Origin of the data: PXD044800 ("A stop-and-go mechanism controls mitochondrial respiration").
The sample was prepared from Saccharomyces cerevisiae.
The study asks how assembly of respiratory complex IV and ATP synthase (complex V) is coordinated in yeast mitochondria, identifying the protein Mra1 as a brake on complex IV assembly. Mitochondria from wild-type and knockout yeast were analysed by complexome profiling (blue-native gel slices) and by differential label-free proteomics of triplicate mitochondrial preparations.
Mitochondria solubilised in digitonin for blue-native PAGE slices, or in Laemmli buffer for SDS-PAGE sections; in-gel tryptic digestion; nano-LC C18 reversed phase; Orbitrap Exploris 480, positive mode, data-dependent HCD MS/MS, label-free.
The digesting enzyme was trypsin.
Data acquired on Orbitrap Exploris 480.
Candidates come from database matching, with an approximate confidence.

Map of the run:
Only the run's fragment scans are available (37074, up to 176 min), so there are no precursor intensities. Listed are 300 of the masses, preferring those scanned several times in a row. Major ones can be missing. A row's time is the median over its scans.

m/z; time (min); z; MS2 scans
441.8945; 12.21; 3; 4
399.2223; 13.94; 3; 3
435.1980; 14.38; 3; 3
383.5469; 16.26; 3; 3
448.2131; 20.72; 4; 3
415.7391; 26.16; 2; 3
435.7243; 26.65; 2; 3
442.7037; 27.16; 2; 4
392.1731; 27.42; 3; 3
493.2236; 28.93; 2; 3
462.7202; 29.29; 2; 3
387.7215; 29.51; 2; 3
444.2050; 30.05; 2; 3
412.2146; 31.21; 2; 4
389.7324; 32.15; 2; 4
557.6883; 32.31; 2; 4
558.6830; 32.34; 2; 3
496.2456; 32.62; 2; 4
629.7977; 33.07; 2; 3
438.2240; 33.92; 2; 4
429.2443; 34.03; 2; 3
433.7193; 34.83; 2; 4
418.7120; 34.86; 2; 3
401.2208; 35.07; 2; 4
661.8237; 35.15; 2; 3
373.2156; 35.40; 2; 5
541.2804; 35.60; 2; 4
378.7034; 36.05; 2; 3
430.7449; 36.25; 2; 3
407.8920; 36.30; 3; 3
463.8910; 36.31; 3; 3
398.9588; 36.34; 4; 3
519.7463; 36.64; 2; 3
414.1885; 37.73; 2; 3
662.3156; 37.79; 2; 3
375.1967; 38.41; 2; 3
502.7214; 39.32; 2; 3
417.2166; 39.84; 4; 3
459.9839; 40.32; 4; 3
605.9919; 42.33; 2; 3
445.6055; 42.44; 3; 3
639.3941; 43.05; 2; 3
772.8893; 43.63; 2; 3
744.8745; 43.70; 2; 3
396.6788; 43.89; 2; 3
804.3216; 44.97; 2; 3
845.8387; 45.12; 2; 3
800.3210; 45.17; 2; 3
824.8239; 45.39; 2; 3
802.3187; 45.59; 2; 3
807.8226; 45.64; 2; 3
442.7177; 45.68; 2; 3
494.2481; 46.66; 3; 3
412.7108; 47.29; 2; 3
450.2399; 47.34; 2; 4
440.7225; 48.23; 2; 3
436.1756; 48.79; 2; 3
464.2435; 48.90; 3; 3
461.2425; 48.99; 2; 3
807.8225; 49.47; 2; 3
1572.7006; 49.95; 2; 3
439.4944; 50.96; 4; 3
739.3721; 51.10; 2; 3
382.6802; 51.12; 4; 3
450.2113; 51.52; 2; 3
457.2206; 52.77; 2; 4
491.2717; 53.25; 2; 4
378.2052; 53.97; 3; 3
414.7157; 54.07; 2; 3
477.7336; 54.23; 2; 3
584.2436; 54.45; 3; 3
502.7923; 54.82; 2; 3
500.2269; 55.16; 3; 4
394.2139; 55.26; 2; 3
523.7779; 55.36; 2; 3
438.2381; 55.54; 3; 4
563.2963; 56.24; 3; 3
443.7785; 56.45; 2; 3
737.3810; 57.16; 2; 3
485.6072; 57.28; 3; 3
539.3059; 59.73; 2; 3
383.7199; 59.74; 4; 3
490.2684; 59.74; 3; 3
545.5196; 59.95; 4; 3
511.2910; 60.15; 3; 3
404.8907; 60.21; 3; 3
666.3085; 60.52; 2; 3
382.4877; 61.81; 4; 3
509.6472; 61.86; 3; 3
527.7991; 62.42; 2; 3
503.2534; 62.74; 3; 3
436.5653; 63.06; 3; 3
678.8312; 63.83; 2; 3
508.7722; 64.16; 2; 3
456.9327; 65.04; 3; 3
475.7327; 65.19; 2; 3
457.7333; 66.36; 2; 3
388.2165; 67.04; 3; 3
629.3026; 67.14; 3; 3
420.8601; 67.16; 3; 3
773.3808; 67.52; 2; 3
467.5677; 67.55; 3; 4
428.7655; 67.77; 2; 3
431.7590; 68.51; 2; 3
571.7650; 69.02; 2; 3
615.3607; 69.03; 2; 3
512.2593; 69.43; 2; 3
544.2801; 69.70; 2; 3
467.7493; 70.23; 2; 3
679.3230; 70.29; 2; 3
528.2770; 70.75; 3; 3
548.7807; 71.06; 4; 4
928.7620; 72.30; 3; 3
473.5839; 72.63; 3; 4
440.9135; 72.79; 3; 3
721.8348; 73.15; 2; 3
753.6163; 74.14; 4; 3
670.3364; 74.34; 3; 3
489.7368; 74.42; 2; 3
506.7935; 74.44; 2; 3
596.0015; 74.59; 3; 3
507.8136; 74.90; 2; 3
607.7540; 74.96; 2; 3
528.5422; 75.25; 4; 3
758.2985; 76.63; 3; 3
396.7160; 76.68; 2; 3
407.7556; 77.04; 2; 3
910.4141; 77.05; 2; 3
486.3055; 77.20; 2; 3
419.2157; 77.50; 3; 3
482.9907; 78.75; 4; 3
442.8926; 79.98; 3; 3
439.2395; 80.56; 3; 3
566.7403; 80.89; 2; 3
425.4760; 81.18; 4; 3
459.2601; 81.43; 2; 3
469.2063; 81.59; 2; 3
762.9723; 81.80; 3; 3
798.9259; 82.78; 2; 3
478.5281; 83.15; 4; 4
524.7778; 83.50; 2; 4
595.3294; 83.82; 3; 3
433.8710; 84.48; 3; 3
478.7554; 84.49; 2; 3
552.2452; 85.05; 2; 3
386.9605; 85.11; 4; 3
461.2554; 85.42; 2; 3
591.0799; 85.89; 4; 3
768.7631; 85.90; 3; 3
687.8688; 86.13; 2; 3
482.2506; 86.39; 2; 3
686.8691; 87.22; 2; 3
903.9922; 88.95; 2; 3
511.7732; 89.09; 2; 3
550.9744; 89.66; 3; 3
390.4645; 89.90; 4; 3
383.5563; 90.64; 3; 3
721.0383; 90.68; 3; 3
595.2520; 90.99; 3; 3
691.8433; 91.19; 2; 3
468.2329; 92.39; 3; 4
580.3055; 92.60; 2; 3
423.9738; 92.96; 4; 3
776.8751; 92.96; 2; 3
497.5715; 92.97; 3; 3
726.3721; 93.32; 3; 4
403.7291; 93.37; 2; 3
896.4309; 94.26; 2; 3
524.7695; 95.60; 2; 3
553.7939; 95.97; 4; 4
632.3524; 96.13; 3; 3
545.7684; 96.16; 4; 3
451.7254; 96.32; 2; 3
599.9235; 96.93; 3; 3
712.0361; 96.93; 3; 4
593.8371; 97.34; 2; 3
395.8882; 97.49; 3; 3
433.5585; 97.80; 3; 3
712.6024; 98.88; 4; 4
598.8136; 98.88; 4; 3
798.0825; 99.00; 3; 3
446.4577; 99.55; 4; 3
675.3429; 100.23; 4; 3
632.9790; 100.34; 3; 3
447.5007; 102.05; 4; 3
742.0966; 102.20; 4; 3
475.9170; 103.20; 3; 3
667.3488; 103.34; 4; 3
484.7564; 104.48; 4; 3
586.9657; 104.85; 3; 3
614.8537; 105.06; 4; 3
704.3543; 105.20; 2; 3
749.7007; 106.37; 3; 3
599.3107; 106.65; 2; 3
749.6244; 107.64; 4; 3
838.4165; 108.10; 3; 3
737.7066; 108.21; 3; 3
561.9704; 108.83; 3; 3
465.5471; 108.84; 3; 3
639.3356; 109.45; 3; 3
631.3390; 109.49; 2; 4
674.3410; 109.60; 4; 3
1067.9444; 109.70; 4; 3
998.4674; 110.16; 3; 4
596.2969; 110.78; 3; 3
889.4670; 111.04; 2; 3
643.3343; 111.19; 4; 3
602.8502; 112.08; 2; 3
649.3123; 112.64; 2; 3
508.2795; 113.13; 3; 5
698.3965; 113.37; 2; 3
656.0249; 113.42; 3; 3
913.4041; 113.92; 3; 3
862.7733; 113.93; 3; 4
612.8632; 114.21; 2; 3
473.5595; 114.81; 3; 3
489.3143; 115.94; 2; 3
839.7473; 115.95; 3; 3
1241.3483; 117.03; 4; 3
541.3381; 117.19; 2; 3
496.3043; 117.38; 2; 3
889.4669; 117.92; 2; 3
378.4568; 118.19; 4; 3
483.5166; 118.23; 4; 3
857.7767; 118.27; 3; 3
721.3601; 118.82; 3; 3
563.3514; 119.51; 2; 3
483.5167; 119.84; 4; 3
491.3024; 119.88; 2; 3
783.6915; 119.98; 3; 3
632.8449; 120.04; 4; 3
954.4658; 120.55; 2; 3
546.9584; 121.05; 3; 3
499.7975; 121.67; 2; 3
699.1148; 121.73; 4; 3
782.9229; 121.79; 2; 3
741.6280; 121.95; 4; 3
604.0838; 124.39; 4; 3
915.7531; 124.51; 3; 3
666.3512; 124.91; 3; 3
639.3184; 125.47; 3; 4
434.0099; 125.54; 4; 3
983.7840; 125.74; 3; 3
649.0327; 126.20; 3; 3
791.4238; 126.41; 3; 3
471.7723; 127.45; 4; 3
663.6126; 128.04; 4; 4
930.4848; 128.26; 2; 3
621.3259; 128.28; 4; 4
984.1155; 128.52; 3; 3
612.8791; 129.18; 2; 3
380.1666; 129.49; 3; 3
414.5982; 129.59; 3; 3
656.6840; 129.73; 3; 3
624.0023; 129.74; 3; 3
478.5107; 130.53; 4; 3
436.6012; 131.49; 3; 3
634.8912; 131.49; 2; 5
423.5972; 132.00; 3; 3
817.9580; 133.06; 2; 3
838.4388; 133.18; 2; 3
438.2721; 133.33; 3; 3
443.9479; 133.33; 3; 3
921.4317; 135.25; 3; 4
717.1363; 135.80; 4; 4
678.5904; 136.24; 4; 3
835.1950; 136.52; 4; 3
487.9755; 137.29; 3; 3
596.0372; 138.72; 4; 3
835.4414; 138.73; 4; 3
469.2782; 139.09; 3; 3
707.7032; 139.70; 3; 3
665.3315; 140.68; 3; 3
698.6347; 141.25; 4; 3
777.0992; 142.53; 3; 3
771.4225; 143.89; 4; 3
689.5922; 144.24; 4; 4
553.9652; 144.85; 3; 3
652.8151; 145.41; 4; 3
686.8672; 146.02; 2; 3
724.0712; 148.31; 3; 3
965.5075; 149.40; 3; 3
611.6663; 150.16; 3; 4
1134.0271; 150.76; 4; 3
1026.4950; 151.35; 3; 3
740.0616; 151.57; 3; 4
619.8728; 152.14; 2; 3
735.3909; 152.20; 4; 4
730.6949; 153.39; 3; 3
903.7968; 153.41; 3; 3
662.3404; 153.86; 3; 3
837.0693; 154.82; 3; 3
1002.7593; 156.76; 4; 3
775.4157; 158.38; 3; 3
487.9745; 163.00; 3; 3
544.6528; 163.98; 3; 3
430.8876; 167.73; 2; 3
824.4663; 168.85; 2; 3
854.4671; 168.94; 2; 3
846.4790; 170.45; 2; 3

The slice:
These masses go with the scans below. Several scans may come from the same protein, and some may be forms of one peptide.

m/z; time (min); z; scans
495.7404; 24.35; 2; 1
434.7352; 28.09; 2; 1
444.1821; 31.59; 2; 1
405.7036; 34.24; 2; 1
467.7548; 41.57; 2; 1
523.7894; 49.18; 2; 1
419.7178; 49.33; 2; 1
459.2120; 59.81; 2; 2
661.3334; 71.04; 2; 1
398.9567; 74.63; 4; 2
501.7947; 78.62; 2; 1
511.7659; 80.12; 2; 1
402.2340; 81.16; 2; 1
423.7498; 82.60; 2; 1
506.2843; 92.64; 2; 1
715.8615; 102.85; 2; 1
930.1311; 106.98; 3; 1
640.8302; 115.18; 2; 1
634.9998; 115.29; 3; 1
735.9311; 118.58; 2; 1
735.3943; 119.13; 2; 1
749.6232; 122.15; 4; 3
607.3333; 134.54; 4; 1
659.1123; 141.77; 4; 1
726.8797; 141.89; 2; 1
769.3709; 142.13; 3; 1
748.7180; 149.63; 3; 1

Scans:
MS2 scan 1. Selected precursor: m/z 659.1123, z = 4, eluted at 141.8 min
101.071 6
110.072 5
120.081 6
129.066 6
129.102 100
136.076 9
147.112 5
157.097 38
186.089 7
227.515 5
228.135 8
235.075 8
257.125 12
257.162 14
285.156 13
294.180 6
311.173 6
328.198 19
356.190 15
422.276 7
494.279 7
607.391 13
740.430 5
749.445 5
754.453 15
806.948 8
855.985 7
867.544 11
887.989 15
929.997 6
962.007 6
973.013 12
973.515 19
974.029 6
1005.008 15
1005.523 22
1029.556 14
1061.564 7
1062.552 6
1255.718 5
Candidate sequences:
#1 SVAGAGVISMYDQLQMILFGKKFK picked at isotope +2 90%
From: ADP,ATP carrier protein 3 (AAC3, P18238)
Interpreted peaks: imm(Q) 101.071, imm(F) 120.081, y1-H2O 129.102, imm(Y) 136.076, y1 147.112, y2 294.180, y3 422.276, y5 607.391, y6 754.453, y7 867.544

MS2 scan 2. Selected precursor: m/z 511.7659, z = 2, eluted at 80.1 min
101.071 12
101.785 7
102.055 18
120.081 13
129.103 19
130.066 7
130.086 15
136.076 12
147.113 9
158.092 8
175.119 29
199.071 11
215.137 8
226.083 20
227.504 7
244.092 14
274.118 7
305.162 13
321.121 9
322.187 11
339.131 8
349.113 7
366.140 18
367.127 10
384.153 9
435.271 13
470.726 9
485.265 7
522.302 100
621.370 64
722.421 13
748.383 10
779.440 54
Candidate sequences:
#1 ENGTVSIFR 99%
From: Aspartate--tRNA ligase, mitochondrial (MSD1, P15179)
Interpreted peaks: a1 102.055, imm(F) 120.081, y1-NH3 158.092, y1 175.119, b2-H2O 226.083, b2 244.092, y2-NH3 305.162, y2 322.187, b4-H2O 384.153, y3 435.271, y4 522.302, y5 621.370, y6 722.421, y7 779.440

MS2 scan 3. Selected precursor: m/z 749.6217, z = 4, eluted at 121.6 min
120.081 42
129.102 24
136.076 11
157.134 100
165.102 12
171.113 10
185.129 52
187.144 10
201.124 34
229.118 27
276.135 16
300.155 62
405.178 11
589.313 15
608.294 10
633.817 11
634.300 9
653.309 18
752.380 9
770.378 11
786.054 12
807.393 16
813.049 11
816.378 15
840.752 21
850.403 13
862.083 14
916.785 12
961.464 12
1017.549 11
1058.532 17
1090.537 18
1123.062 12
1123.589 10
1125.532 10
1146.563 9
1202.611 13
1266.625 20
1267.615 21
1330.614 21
Candidate sequences:
#1 ALDLFQEIQDHNIKPTTNTYIM[Oxidation]M[Oxidation]AR 90%
From: Mitochondrial 15S rRNA processing factor CCM1 (CCM1, P48237)
Interpreted peaks: imm(F) 120.081, imm(Y) 136.076, a2 157.134, b2 185.129, int. LD-CO 201.124, int. LD 229.118, int. FQ 276.135, b3 300.155, int. FQE 405.178, y5-CH4SO 589.313, y15 3+ 608.294, y5 653.309, y6-CH4SO 752.380, y6 816.378, b9 1058.532, b19 2+ 1090.537, y11 1330.614

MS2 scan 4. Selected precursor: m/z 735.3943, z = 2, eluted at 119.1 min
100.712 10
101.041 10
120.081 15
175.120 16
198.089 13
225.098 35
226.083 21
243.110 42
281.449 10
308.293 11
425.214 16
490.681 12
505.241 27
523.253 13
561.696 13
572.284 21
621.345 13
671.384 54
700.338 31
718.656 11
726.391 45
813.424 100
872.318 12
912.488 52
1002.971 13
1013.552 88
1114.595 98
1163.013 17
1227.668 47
Candidate sequences:
#1 QNLTTVIQFYSR 99%
From: Mitochondrial 15S rRNA processing factor CCM1 (CCM1, P48237)
Interpreted peaks: imm(F) 120.081, y1 175.120, b2-H2O 225.098, b2-NH3 226.083, b2 243.110, y3 425.214, y4 572.284, y5 700.338, precursor-H2O 2+ 726.391, y6 813.424, y7 912.488, y8 1013.552, y9 1114.595, y10 1227.668

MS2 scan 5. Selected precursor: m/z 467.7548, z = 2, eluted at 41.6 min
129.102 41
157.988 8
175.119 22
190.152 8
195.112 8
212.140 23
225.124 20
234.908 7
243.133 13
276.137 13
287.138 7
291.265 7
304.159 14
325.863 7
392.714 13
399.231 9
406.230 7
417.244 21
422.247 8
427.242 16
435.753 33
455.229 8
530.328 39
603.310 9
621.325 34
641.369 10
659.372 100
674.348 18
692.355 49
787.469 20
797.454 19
Candidate sequences:
#1 M[Oxidation]KELLER 99%
From: Mitochondrial 15S rRNA processing factor CCM1 (CCM1, P48237)
Interpreted peaks: y1 175.119, b2-CH4SO 212.140, int. EL-H2O 225.124, int. EL 243.133, b2 276.137, y2-NH3 287.138, y2 304.159, y3-H2O 399.231, y3 417.244, precursor-CH4SO 2+ 435.753, y4 530.328, y5-H2O 641.369, y5 659.372, y6 787.469

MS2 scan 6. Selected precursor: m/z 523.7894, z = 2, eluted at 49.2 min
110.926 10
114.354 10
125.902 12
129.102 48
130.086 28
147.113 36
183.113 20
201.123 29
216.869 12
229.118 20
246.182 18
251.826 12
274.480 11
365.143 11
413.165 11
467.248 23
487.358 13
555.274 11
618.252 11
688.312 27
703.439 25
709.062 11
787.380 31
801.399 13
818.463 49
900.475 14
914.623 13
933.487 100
Candidate sequences:
#1 LDDTDKLVK 99%
From: Mitochondrial 15S rRNA processing factor CCM1 (CCM1, P48237)
Interpreted peaks: y1-H2O 129.102, y1-NH3 130.086, y1 147.113, a2 201.123, b2 229.118, y2 246.182, y8 2+ 467.248, y4 487.358, b6 688.312, y6 703.439, b7 801.399, y7 818.463, b8 900.475, y8 933.487

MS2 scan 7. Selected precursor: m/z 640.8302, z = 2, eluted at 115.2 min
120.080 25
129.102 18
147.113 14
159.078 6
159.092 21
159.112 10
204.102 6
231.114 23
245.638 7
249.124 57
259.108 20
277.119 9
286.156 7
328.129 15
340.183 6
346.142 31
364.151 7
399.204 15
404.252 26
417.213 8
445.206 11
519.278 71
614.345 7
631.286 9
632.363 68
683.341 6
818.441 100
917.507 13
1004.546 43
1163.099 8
Candidate sequences:
#1 EFSVWLN[Deamidated]GTVK 99%
From: Mitochondrial 15S rRNA processing factor CCM1 (CCM1, P48237)
Interpreted peaks: imm(F) 120.080, y1-H2O 129.102, y1 147.113, int. GT 159.078, imm(W) 159.092, a2 249.124, b2-H2O 259.108, b2 277.119, int. VW 286.156, b3-H2O 346.142, b3 364.151, y4 404.252, b4-H2O 445.206, y5 519.278, b5-H2O 631.286, y6 632.363, y7 818.441, y8 917.507, y9 1004.546

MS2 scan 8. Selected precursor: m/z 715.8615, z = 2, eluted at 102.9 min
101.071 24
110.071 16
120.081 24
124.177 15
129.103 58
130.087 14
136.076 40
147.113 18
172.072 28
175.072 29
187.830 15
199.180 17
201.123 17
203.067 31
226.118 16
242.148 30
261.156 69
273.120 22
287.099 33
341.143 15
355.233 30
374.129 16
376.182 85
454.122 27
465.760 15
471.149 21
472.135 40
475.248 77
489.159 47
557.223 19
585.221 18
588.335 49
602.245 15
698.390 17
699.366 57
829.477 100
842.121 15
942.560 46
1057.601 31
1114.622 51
Candidate sequences:
#1 DSNGDIIQLVDNK 99%
From: Aspartate--tRNA ligase, mitochondrial (MSD1, P15179)
Interpreted peaks: imm(Q) 101.071, y1-H2O 129.103, y1-NH3 130.087, y1 147.113, int. NG 172.072, a2 175.072, b2 203.067, y2 261.156, int. NGD 287.099, int. IIQ 355.233, b4 374.129, y3 376.182, b5-H2O 471.149, b5-NH3 472.135, y4 475.248, b5 489.159, b6-NH3 585.221, y5 588.335, b6 602.245, y6-H2O 698.390, y6-NH3 699.366, y7 829.477, y8 942.560, y9 1057.601, y10 1114.622

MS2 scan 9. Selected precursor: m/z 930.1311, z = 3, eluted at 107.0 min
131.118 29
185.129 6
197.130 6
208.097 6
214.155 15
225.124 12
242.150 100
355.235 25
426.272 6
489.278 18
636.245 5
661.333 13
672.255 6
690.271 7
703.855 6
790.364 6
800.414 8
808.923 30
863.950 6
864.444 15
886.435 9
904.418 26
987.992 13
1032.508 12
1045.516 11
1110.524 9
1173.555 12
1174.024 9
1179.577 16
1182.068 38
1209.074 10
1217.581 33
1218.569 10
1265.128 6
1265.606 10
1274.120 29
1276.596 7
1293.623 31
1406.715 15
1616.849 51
Candidate sequences:
#1 IQLAGSEDTEQPLLNFKNEGDQSVR 99%
From: Phosphatidylserine decarboxylase proenzyme 1, mitochondrial (PSD1, P39006)
Interpreted peaks: int. LA 185.129, a2 214.155, b2-NH3 225.124, b2 242.150, b3 355.235, b4 426.272, y4 489.278, y6 661.333, y12 2+ 703.855, y7 790.364, y14-NH3 2+ 800.414, y14 2+ 808.923, y15-H2O 2+ 863.950, y15-NH3 2+ 864.444, y8 904.418, y17 2+ 987.992, y9 1032.508, y18 2+ 1045.516, y21-NH3 2+ 1173.555, y10 1179.577, y21 2+ 1182.068, y22-NH3 2+ 1209.074, y22 2+ 1217.581, y23-H2O 2+ 1265.128, y23-NH3 2+ 1265.606, y23 2+ 1274.120, y11-NH3 1276.596, y11 1293.623, y12 1406.715, y14 1616.849

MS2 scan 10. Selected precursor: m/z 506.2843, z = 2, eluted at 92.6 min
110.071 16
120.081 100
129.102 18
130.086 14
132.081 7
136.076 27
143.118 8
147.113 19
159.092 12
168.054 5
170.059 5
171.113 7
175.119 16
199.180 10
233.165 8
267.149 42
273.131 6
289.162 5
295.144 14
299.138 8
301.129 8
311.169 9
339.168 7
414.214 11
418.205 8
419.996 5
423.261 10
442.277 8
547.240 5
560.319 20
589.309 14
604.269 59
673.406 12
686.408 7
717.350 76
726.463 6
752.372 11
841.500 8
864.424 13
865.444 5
Candidate sequences:
#1 [Gln->pyro-Glu]-QNIIHYIK 99%
From: MIOREX complex component 5 (MRX5, P47007)
Interpreted peaks: imm(H) 110.071, y1-H2O 129.102, y1-NH3 130.086, imm(Y) 136.076, y1 147.113, a3 311.169, b3 339.168, int. IHY 414.214, y3 423.261, y4 560.319, b5 589.309, y5 673.406, b6 752.372

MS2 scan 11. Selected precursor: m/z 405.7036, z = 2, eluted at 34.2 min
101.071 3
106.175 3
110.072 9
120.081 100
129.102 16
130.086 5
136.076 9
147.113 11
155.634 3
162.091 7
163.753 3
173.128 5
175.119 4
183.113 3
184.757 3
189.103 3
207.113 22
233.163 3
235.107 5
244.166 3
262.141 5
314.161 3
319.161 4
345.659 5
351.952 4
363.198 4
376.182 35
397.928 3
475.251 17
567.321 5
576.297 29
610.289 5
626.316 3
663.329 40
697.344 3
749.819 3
Candidate sequences:
#1 FSTVGGDK 99%
From: Peroxisomal catalase A (CTA1, P15202)
Interpreted peaks: imm(F) 120.081, y1-H2O 129.102, y1-NH3 130.086, y1 147.113, a2 207.113, b2 235.107, y2 262.141, y3 319.161, y4 376.182, y5 475.251, y6 576.297, y7 663.329

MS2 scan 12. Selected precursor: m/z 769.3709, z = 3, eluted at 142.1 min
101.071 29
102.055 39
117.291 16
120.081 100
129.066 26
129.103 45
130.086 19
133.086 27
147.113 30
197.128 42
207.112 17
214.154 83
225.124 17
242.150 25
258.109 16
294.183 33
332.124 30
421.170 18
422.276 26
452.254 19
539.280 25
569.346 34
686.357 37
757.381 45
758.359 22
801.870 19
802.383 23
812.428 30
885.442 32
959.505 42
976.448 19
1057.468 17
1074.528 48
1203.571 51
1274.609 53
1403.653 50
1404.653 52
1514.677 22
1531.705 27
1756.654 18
Candidate sequences:
#1 QLLDSFAQEAEDFNEFKFK 99%
From: Mitochondrial 15S rRNA processing factor CCM1 (CCM1, P48237)
Interpreted peaks: a1 101.071, imm(E) 102.055, imm(F) 120.081, y1-H2O 129.103, y1-NH3 130.086, y1 147.113, a2 214.154, b2-NH3 225.124, b2 242.150, int. QE 258.109, y2 294.183, int. DSFA 421.170, y3 422.276, b4-H2O 452.254, b5-H2O 539.280, y4 569.346, b6-H2O 686.357, b7-H2O 757.381, b7-NH3 758.359, y13 2+ 801.870, y6 812.428, b8-H2O 885.442, y7 959.505, y16 2+ 976.448, y8 1074.528, y9 1203.571, y10 1274.609, y11 1403.653, y11 isotope 1404.653, y12-NH3 1514.677, y12 1531.705

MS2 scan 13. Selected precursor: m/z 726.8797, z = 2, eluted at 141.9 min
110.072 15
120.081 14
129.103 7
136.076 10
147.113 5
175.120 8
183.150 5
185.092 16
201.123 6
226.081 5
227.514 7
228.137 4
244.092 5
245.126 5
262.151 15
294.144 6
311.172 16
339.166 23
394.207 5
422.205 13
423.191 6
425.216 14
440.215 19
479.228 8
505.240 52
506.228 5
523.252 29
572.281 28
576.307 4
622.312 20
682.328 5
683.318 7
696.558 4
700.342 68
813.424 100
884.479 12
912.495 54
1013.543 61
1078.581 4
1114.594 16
Compared with scan 4, the neutral mass is about 17.03 Da lighter. The peaks in common include scan 4's y1, y3, y4, y5, y6, y7, y8 and y9. Moved by the same mass: scan 4's b2 to 226.081.
Candidate sequences:
#1 [Gln->pyro-Glu]-QNLTTVIQFYSR 99%
From: Mitochondrial 15S rRNA processing factor CCM1 (CCM1, P48237)
Interpreted peaks: imm(F) 120.081, imm(Y) 136.076, y1 175.120, int. TV 201.123, b2 226.081, y2-NH3 245.126, y2 262.151, a3 311.172, b3 339.166, b4-H2O 422.205, b4-NH3 423.191, y3 425.216, b4 440.215, b5-H2O 523.252, y4 572.281, b6-H2O 622.312, y5-H2O 682.328, y5-NH3 683.318, y5 700.342, y6 813.424, y7 912.495, y8 1013.543, y9 1114.594

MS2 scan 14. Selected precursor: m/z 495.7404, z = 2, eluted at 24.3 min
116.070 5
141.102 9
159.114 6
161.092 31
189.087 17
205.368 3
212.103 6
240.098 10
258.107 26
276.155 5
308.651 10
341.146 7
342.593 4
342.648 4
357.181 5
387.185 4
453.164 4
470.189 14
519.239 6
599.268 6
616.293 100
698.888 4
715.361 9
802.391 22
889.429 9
Candidate sequences:
#1 TSSVPNEEK 99%
From: Mitochondrial 15S rRNA processing factor CCM1 (CCM1, P48237)
Interpreted peaks: a2 161.092, b2 189.087, int. PN 212.103, b3-H2O 258.107, y2 276.155, y5 2+ 308.651, int. PNE 341.146, b4-H2O 357.181, y3-H2O 387.185, int. PNEE 470.189, y4 519.239, y5-NH3 599.268, y5 616.293, y6 715.361, y7 802.391, y8 889.429

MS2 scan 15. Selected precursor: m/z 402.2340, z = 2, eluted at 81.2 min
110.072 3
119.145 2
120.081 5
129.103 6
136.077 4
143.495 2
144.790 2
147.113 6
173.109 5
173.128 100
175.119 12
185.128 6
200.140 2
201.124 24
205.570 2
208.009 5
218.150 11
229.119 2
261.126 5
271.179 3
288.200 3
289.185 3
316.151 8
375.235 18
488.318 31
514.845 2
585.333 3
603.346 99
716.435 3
Candidate sequences:
#1 SLDISIR 99%
From: MIOREX complex component 5 (MRX5, P47007)
Interpreted peaks: a2 173.128, y1 175.119, b2 201.124, int. LD 229.119, y2-NH3 271.179, y2 288.200, b3 316.151, y3 375.235, y4 488.318, y5-H2O 585.333, y5 603.346, y6 716.435

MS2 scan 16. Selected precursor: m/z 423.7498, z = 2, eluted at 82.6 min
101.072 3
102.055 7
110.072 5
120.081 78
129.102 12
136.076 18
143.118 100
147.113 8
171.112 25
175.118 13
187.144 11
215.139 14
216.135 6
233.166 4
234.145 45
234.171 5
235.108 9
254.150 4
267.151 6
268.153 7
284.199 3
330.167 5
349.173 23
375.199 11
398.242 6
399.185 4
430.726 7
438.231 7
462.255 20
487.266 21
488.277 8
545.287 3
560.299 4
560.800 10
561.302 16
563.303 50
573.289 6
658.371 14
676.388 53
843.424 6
Candidate sequences:
#1 GLLTLDSK 99%
From: Aspartate--tRNA ligase, mitochondrial (MSD1, P15179)
Interpreted peaks: y1-H2O 129.102, a2 143.118, y1 147.113, b2 171.112, int. LT-CO 187.144, int. LT 215.139, y2-H2O 216.135, y2 234.145, b3 284.199, int. TLD 330.167, y3 349.173, y4 462.255, y5-H2O 545.287, y5 563.303, y6-H2O 658.371, y6 676.388

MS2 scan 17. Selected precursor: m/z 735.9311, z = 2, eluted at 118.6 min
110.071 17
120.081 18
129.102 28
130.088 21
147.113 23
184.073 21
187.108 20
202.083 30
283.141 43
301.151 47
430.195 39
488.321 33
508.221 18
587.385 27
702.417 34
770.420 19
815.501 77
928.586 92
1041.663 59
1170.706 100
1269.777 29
Candidate sequences:
#1 NSVEILLDVVNKK 99%
From: Mitochondrial 15S rRNA processing factor CCM1 (CCM1, P48237)
Interpreted peaks: y1-H2O 129.102, y1-NH3 130.088, y1 147.113, b2-H2O 184.073, int. SV 187.108, b2 202.083, b3-H2O 283.141, b3 301.151, b4 430.195, y4 488.321, y5 587.385, y6 702.417, y7 815.501, y8 928.586, y9 1041.663, y10 1170.706, y11 1269.777

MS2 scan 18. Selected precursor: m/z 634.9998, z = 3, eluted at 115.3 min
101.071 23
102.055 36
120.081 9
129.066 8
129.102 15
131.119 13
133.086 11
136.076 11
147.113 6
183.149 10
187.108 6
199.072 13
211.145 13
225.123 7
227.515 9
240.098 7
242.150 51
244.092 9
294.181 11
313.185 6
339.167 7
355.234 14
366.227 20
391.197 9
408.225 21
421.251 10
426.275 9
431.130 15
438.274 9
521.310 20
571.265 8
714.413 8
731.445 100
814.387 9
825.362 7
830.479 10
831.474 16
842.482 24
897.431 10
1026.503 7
Against scan 9, the neutral mass is about 885.39 Da lighter. Shared peaks include scan 9's b2, b3 and b4. Moved by the same mass: that scan's y9 to 147.113 (y1 here), y10 to 294.181 (y2 here), y11 to 408.225 (y3 here), y12 to 521.310 (y4 here), y14 to 731.445 (y6 here).
Candidate sequences:
#1 IQLAGSEDTEQPLLNFK 99%
From: Phosphatidylserine decarboxylase proenzyme 1, mitochondrial (PSD1, P39006)
Interpreted peaks: imm(Q) 101.071, imm(E) 102.055, imm(F) 120.081, int. AG 129.066, y1-H2O 129.102, y1 147.113, int. PL-CO 183.149, int. PL 211.145, b2-NH3 225.123, b2 242.150, y2 294.181, int. QLA 313.185, b3 355.234, y6 2+ 366.227, y3-NH3 391.197, y3 408.225, b4 426.275, int. PLLN 438.274, y4 521.310, y6-NH3 714.413, y6 731.445, b8 814.387, y7-NH3 842.482, b9-H2O 897.431

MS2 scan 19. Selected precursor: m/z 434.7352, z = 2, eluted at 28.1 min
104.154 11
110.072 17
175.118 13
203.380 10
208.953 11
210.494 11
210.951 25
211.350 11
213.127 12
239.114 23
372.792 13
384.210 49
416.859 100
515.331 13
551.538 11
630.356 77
Candidate sequences:
#1 THDVQIR 98%
From: MIOREX complex component 5 (MRX5, P47007)
Interpreted peaks: imm(H) 110.072, y1 175.118, b2 239.114, y6 2+ 384.210, y4 515.331, y5 630.356

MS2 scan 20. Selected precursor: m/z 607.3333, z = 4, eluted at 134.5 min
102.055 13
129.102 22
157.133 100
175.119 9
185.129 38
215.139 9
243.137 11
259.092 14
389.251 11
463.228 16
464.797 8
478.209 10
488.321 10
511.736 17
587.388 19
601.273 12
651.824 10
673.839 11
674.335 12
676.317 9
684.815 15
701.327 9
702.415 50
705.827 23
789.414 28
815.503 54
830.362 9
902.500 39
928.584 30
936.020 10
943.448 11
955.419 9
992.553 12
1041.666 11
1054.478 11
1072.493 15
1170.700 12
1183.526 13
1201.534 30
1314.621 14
Relative to scan 17, the neutral mass is about 955.46 Da heavier. Shared peaks include scan 17's y4, y5, y6, y7, y8, y9 and y10.
Candidate sequences:
#1 ALEEIEDRNSVEILLDVVNKK 99%
From: Mitochondrial 15S rRNA processing factor CCM1 (CCM1, P48237)
Interpreted peaks: imm(E) 102.055, y1-H2O 129.102, a2 157.133, b2 185.129, int. EE 259.092, y3 389.251, y8 2+ 464.797, y4 488.321, y5 587.388, b12-NH3 2+ 684.815, y6 702.415, y7 815.503, y8 928.584, y16 2+ 936.020, y17 2+ 992.553, y9 1041.666, y10 1170.700

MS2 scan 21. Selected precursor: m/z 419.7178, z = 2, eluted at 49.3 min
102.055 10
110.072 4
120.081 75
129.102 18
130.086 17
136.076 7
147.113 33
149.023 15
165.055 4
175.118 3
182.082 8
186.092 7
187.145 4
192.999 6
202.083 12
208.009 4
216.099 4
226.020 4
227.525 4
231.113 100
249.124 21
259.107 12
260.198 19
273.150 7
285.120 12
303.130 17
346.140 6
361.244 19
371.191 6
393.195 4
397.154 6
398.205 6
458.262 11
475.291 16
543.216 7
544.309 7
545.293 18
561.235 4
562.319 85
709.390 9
Candidate sequences:
#1 EFSNTLK 99%
From: Mitochondrial 15S rRNA processing factor CCM1 (CCM1, P48237)
Interpreted peaks: a1 102.055, imm(F) 120.081, y1-H2O 129.102, y1-NH3 130.086, y1 147.113, int. SN 202.083, int. NT 216.099, a2 249.124, b2-H2O 259.107, y2 260.198, y5-NH3 2+ 273.150, int. SNT-H2O 285.120, int. SNT 303.130, b3-H2O 346.140, y3 361.244, y4-NH3 458.262, y4 475.291, y5-H2O 544.309, y5-NH3 545.293, b5-H2O 561.235, y5 562.319, y6 709.390

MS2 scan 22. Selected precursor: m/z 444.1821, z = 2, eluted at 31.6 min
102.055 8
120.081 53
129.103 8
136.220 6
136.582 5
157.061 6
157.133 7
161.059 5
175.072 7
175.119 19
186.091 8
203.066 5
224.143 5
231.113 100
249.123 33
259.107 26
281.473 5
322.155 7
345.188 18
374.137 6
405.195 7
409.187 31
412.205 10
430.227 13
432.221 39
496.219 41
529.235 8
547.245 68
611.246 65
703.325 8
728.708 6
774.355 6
Candidate sequences:
#1 EFDSSM[Oxidation]R 99%
From: Mitochondrial 15S rRNA processing factor CCM1 (CCM1, P48237)
Interpreted peaks: a1 102.055, imm(F) 120.081, int. SS-H2O 157.061, int. SS 175.072, y1 175.119, int. DS 203.066, a2 249.123, b2-H2O 259.107, y2 322.155, y3-CH4SO 345.188, b3-H2O 374.137, y3 409.187, y4-CH4SO 432.221, y4 496.219, y5-CH4SO 547.245, y5 611.246

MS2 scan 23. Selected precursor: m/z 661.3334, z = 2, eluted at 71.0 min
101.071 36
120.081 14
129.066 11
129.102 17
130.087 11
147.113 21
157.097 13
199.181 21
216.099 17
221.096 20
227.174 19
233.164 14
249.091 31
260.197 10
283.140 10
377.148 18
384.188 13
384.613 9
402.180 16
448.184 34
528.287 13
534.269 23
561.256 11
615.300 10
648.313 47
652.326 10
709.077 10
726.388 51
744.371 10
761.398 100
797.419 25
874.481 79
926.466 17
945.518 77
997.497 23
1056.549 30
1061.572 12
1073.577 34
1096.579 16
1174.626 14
Candidate sequences:
#1 M[Oxidation]TQAILNNC[Carbamidomethyl]LK 99%
From: Mitochondrial 15S rRNA processing factor CCM1 (CCM1, P48237)
Interpreted peaks: imm(Q) 101.071, y1-H2O 129.102, y1-NH3 130.087, y1 147.113, a2 221.096, b2 249.091, y2 260.197, b3 377.148, b4-CH4SO 384.188, b4 448.184, y4 534.269, y5 648.313, precursor-H2O 2+ 652.326, y6-NH3 744.371, y6 761.398, y7 874.481, y8 945.518, y9-NH3 1056.549, y9 1073.577, y10 1174.626
Apparently also in the isolation window: LIVAEAPTANPAR (2+), giving b2 227.174, y5 528.287, y7 726.388, y9 926.466, y11 1096.579

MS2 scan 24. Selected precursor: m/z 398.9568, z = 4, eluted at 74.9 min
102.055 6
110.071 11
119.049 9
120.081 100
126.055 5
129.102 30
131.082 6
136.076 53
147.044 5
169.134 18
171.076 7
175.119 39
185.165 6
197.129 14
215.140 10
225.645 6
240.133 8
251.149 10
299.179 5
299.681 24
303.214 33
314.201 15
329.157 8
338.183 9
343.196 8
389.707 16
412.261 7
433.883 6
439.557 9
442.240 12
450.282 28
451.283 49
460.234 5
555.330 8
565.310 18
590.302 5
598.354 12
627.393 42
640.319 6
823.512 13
Candidate sequences:
#1 YLHELEDKNLYR 90%
From: Mitochondrial 15S rRNA processing factor CCM1 (CCM1, P48237)
Interpreted peaks: imm(E) 102.055, imm(H) 110.071, imm(Y) 136.076, y1 175.119, y2 338.183, y10 3+ 439.557, y7-H2O 2+ 460.234, y4 565.310, y9 2+ 590.302

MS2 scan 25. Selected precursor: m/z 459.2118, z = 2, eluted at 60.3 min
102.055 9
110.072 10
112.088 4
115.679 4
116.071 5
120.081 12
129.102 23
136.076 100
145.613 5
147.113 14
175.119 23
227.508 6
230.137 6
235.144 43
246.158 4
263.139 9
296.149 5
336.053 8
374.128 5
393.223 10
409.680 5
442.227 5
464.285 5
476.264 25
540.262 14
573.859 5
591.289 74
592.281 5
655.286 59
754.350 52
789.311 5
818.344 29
Candidate sequences:
#1 VYDM[Oxidation]FAR 99%
From: Peroxisomal catalase A (CTA1, P15202)
Interpreted peaks: imm(R-NH3) 112.088, imm(F) 120.081, imm(Y) 136.076, y1 175.119, a2 235.144, y2 246.158, b2 263.139, y3 393.223, y6 2+ 409.680, y4-CH4SO 476.264, y4 540.262, y5-CH4SO 591.289, y5 655.286, y6-CH4SO 754.350, y6 818.344

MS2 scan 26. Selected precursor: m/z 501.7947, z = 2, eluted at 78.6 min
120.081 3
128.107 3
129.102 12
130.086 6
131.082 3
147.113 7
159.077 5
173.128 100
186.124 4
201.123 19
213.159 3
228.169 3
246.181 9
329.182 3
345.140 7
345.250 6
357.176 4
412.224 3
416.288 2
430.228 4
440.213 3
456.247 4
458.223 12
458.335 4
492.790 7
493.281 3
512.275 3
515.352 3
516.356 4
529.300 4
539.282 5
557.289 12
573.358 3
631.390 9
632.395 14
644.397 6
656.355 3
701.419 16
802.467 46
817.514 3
Candidate sequences:
#1 SITGADLVVK 99%
From: Aspartate--tRNA ligase, mitochondrial (MSD1, P15179)
Interpreted peaks: y1-H2O 129.102, y1-NH3 130.086, int. TG-CO 131.082, y1 147.113, int. TG 159.077, a2 173.128, b2 201.123, int. LV 213.159, y2-H2O 228.169, y2 246.181, int. TGAD 345.140, y3 345.250, int. GADL 357.176, b5 430.228, y4 458.335, precursor-H2O 2+ 492.790, precursor-NH3 2+ 493.281, y5 573.358, y6 644.397, y7 701.419, y8 802.467

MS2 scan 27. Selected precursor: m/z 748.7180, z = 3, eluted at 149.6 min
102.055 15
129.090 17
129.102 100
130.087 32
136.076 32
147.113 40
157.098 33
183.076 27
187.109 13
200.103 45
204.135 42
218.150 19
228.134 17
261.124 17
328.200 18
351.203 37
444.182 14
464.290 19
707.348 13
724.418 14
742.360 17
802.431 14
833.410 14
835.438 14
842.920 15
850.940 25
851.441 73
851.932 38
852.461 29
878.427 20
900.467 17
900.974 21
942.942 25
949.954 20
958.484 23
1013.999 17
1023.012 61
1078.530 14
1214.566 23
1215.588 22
Candidate sequences:
#1 SVAGAGVISMYDQLQM[Oxidation]ILFGK 90%
From: ADP,ATP carrier protein 3 (AAC3, P18238)
Interpreted peaks: y1-H2O 129.102, y1-NH3 130.087, imm(Y) 136.076, y1 147.113, b2 187.109, int. AGA 200.103, y2 204.135, int. VAG 228.134, y3 351.203, y4 464.290, y6 724.418, y7-NH3 835.438, y14-H2O 2+ 842.920, y14 2+ 851.932, y7 852.461

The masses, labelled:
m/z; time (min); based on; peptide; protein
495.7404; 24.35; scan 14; TSSVPNEEK; CCM1
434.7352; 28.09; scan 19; THDVQIR; MRX5
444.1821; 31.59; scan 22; EFDSSM[Oxidation]R; CCM1
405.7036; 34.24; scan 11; FSTVGGDK; CTA1
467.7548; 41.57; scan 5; M[Oxidation]KELLER; CCM1
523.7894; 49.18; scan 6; LDDTDKLVK; CCM1
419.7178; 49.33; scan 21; EFSNTLK; CCM1
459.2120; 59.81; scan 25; VYDM[Oxidation]FAR; CTA1
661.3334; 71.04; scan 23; M[Oxidation]TQAILNNC[Carbamidomethyl]LK; CCM1
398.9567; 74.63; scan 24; YLHELEDKNLYR; CCM1
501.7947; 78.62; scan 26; SITGADLVVK; MSD1
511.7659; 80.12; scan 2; ENGTVSIFR; MSD1
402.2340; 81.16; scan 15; SLDISIR; MRX5
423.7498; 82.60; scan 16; GLLTLDSK; MSD1
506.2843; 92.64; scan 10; [Gln->pyro-Glu]-QNIIHYIK; MRX5
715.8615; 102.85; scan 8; DSNGDIIQLVDNK; MSD1
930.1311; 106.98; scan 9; IQLAGSEDTEQPLLNFKNEGDQSVR; PSD1
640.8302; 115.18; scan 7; EFSVWLN[Deamidated]GTVK; CCM1
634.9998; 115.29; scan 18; IQLAGSEDTEQPLLNFK; PSD1
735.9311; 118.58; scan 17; NSVEILLDVVNKK; CCM1
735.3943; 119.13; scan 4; QNLTTVIQFYSR; CCM1
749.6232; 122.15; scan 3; ALDLFQEIQDHNIKPTTNTYIM[Oxidation]M[Oxidation]AR; CCM1
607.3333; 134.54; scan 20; ALEEIEDRNSVEILLDVVNKK; CCM1
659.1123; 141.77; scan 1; SVAGAGVISMYDQLQMILFGKKFK picked at isotope +2; AAC3
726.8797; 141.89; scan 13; [Gln->pyro-Glu]-QNLTTVIQFYSR; CCM1
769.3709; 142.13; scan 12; QLLDSFAQEAEDFNEFKFK; CCM1
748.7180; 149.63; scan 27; SVAGAGVISMYDQLQM[Oxidation]ILFGK; AAC3

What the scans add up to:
- Scans 1 and 27: 2 peptides of ADP,ATP carrier protein 3 (AAC3, P18238). These scans cover residues 284-307 of its 307 residues.
- Scans 2, 8, 16 and 26: 4 peptides of Aspartate--tRNA ligase, mitochondrial (MSD1, P15179). These scans cover residues 74-86, 295-302, 311-319 and 627-636 of its 658 residues.
- Scans 3, 4, 5, 6, 7, 12, 13, 14, 17, 20, 21, 22, 23 and 24: 13 peptides of Mitochondrial 15S rRNA processing factor CCM1 (CCM1, P48237). These scans cover residues 68-74, 108-116, 183-193, 251-257, 282-292, 321-332, 376-400, 426-437, 536-551, 605-623 and 829-849 of its 864 residues.
- Scans 9 and 18: 2 peptides of Phosphatidylserine decarboxylase proenzyme 1, mitochondrial (PSD1, P39006). These scans cover residues 273-297 of its 500 residues.
- Scans 10, 15 and 19: 3 peptides of MIOREX complex component 5 (MRX5, P47007). These scans cover residues 181-187, 224-231 and 334-340 of its 382 residues.
- Scans 11 and 25: 2 peptides of Peroxisomal catalase A (CTA1, P15202). These scans cover residues 108-115 and 482-488 of its 515 residues.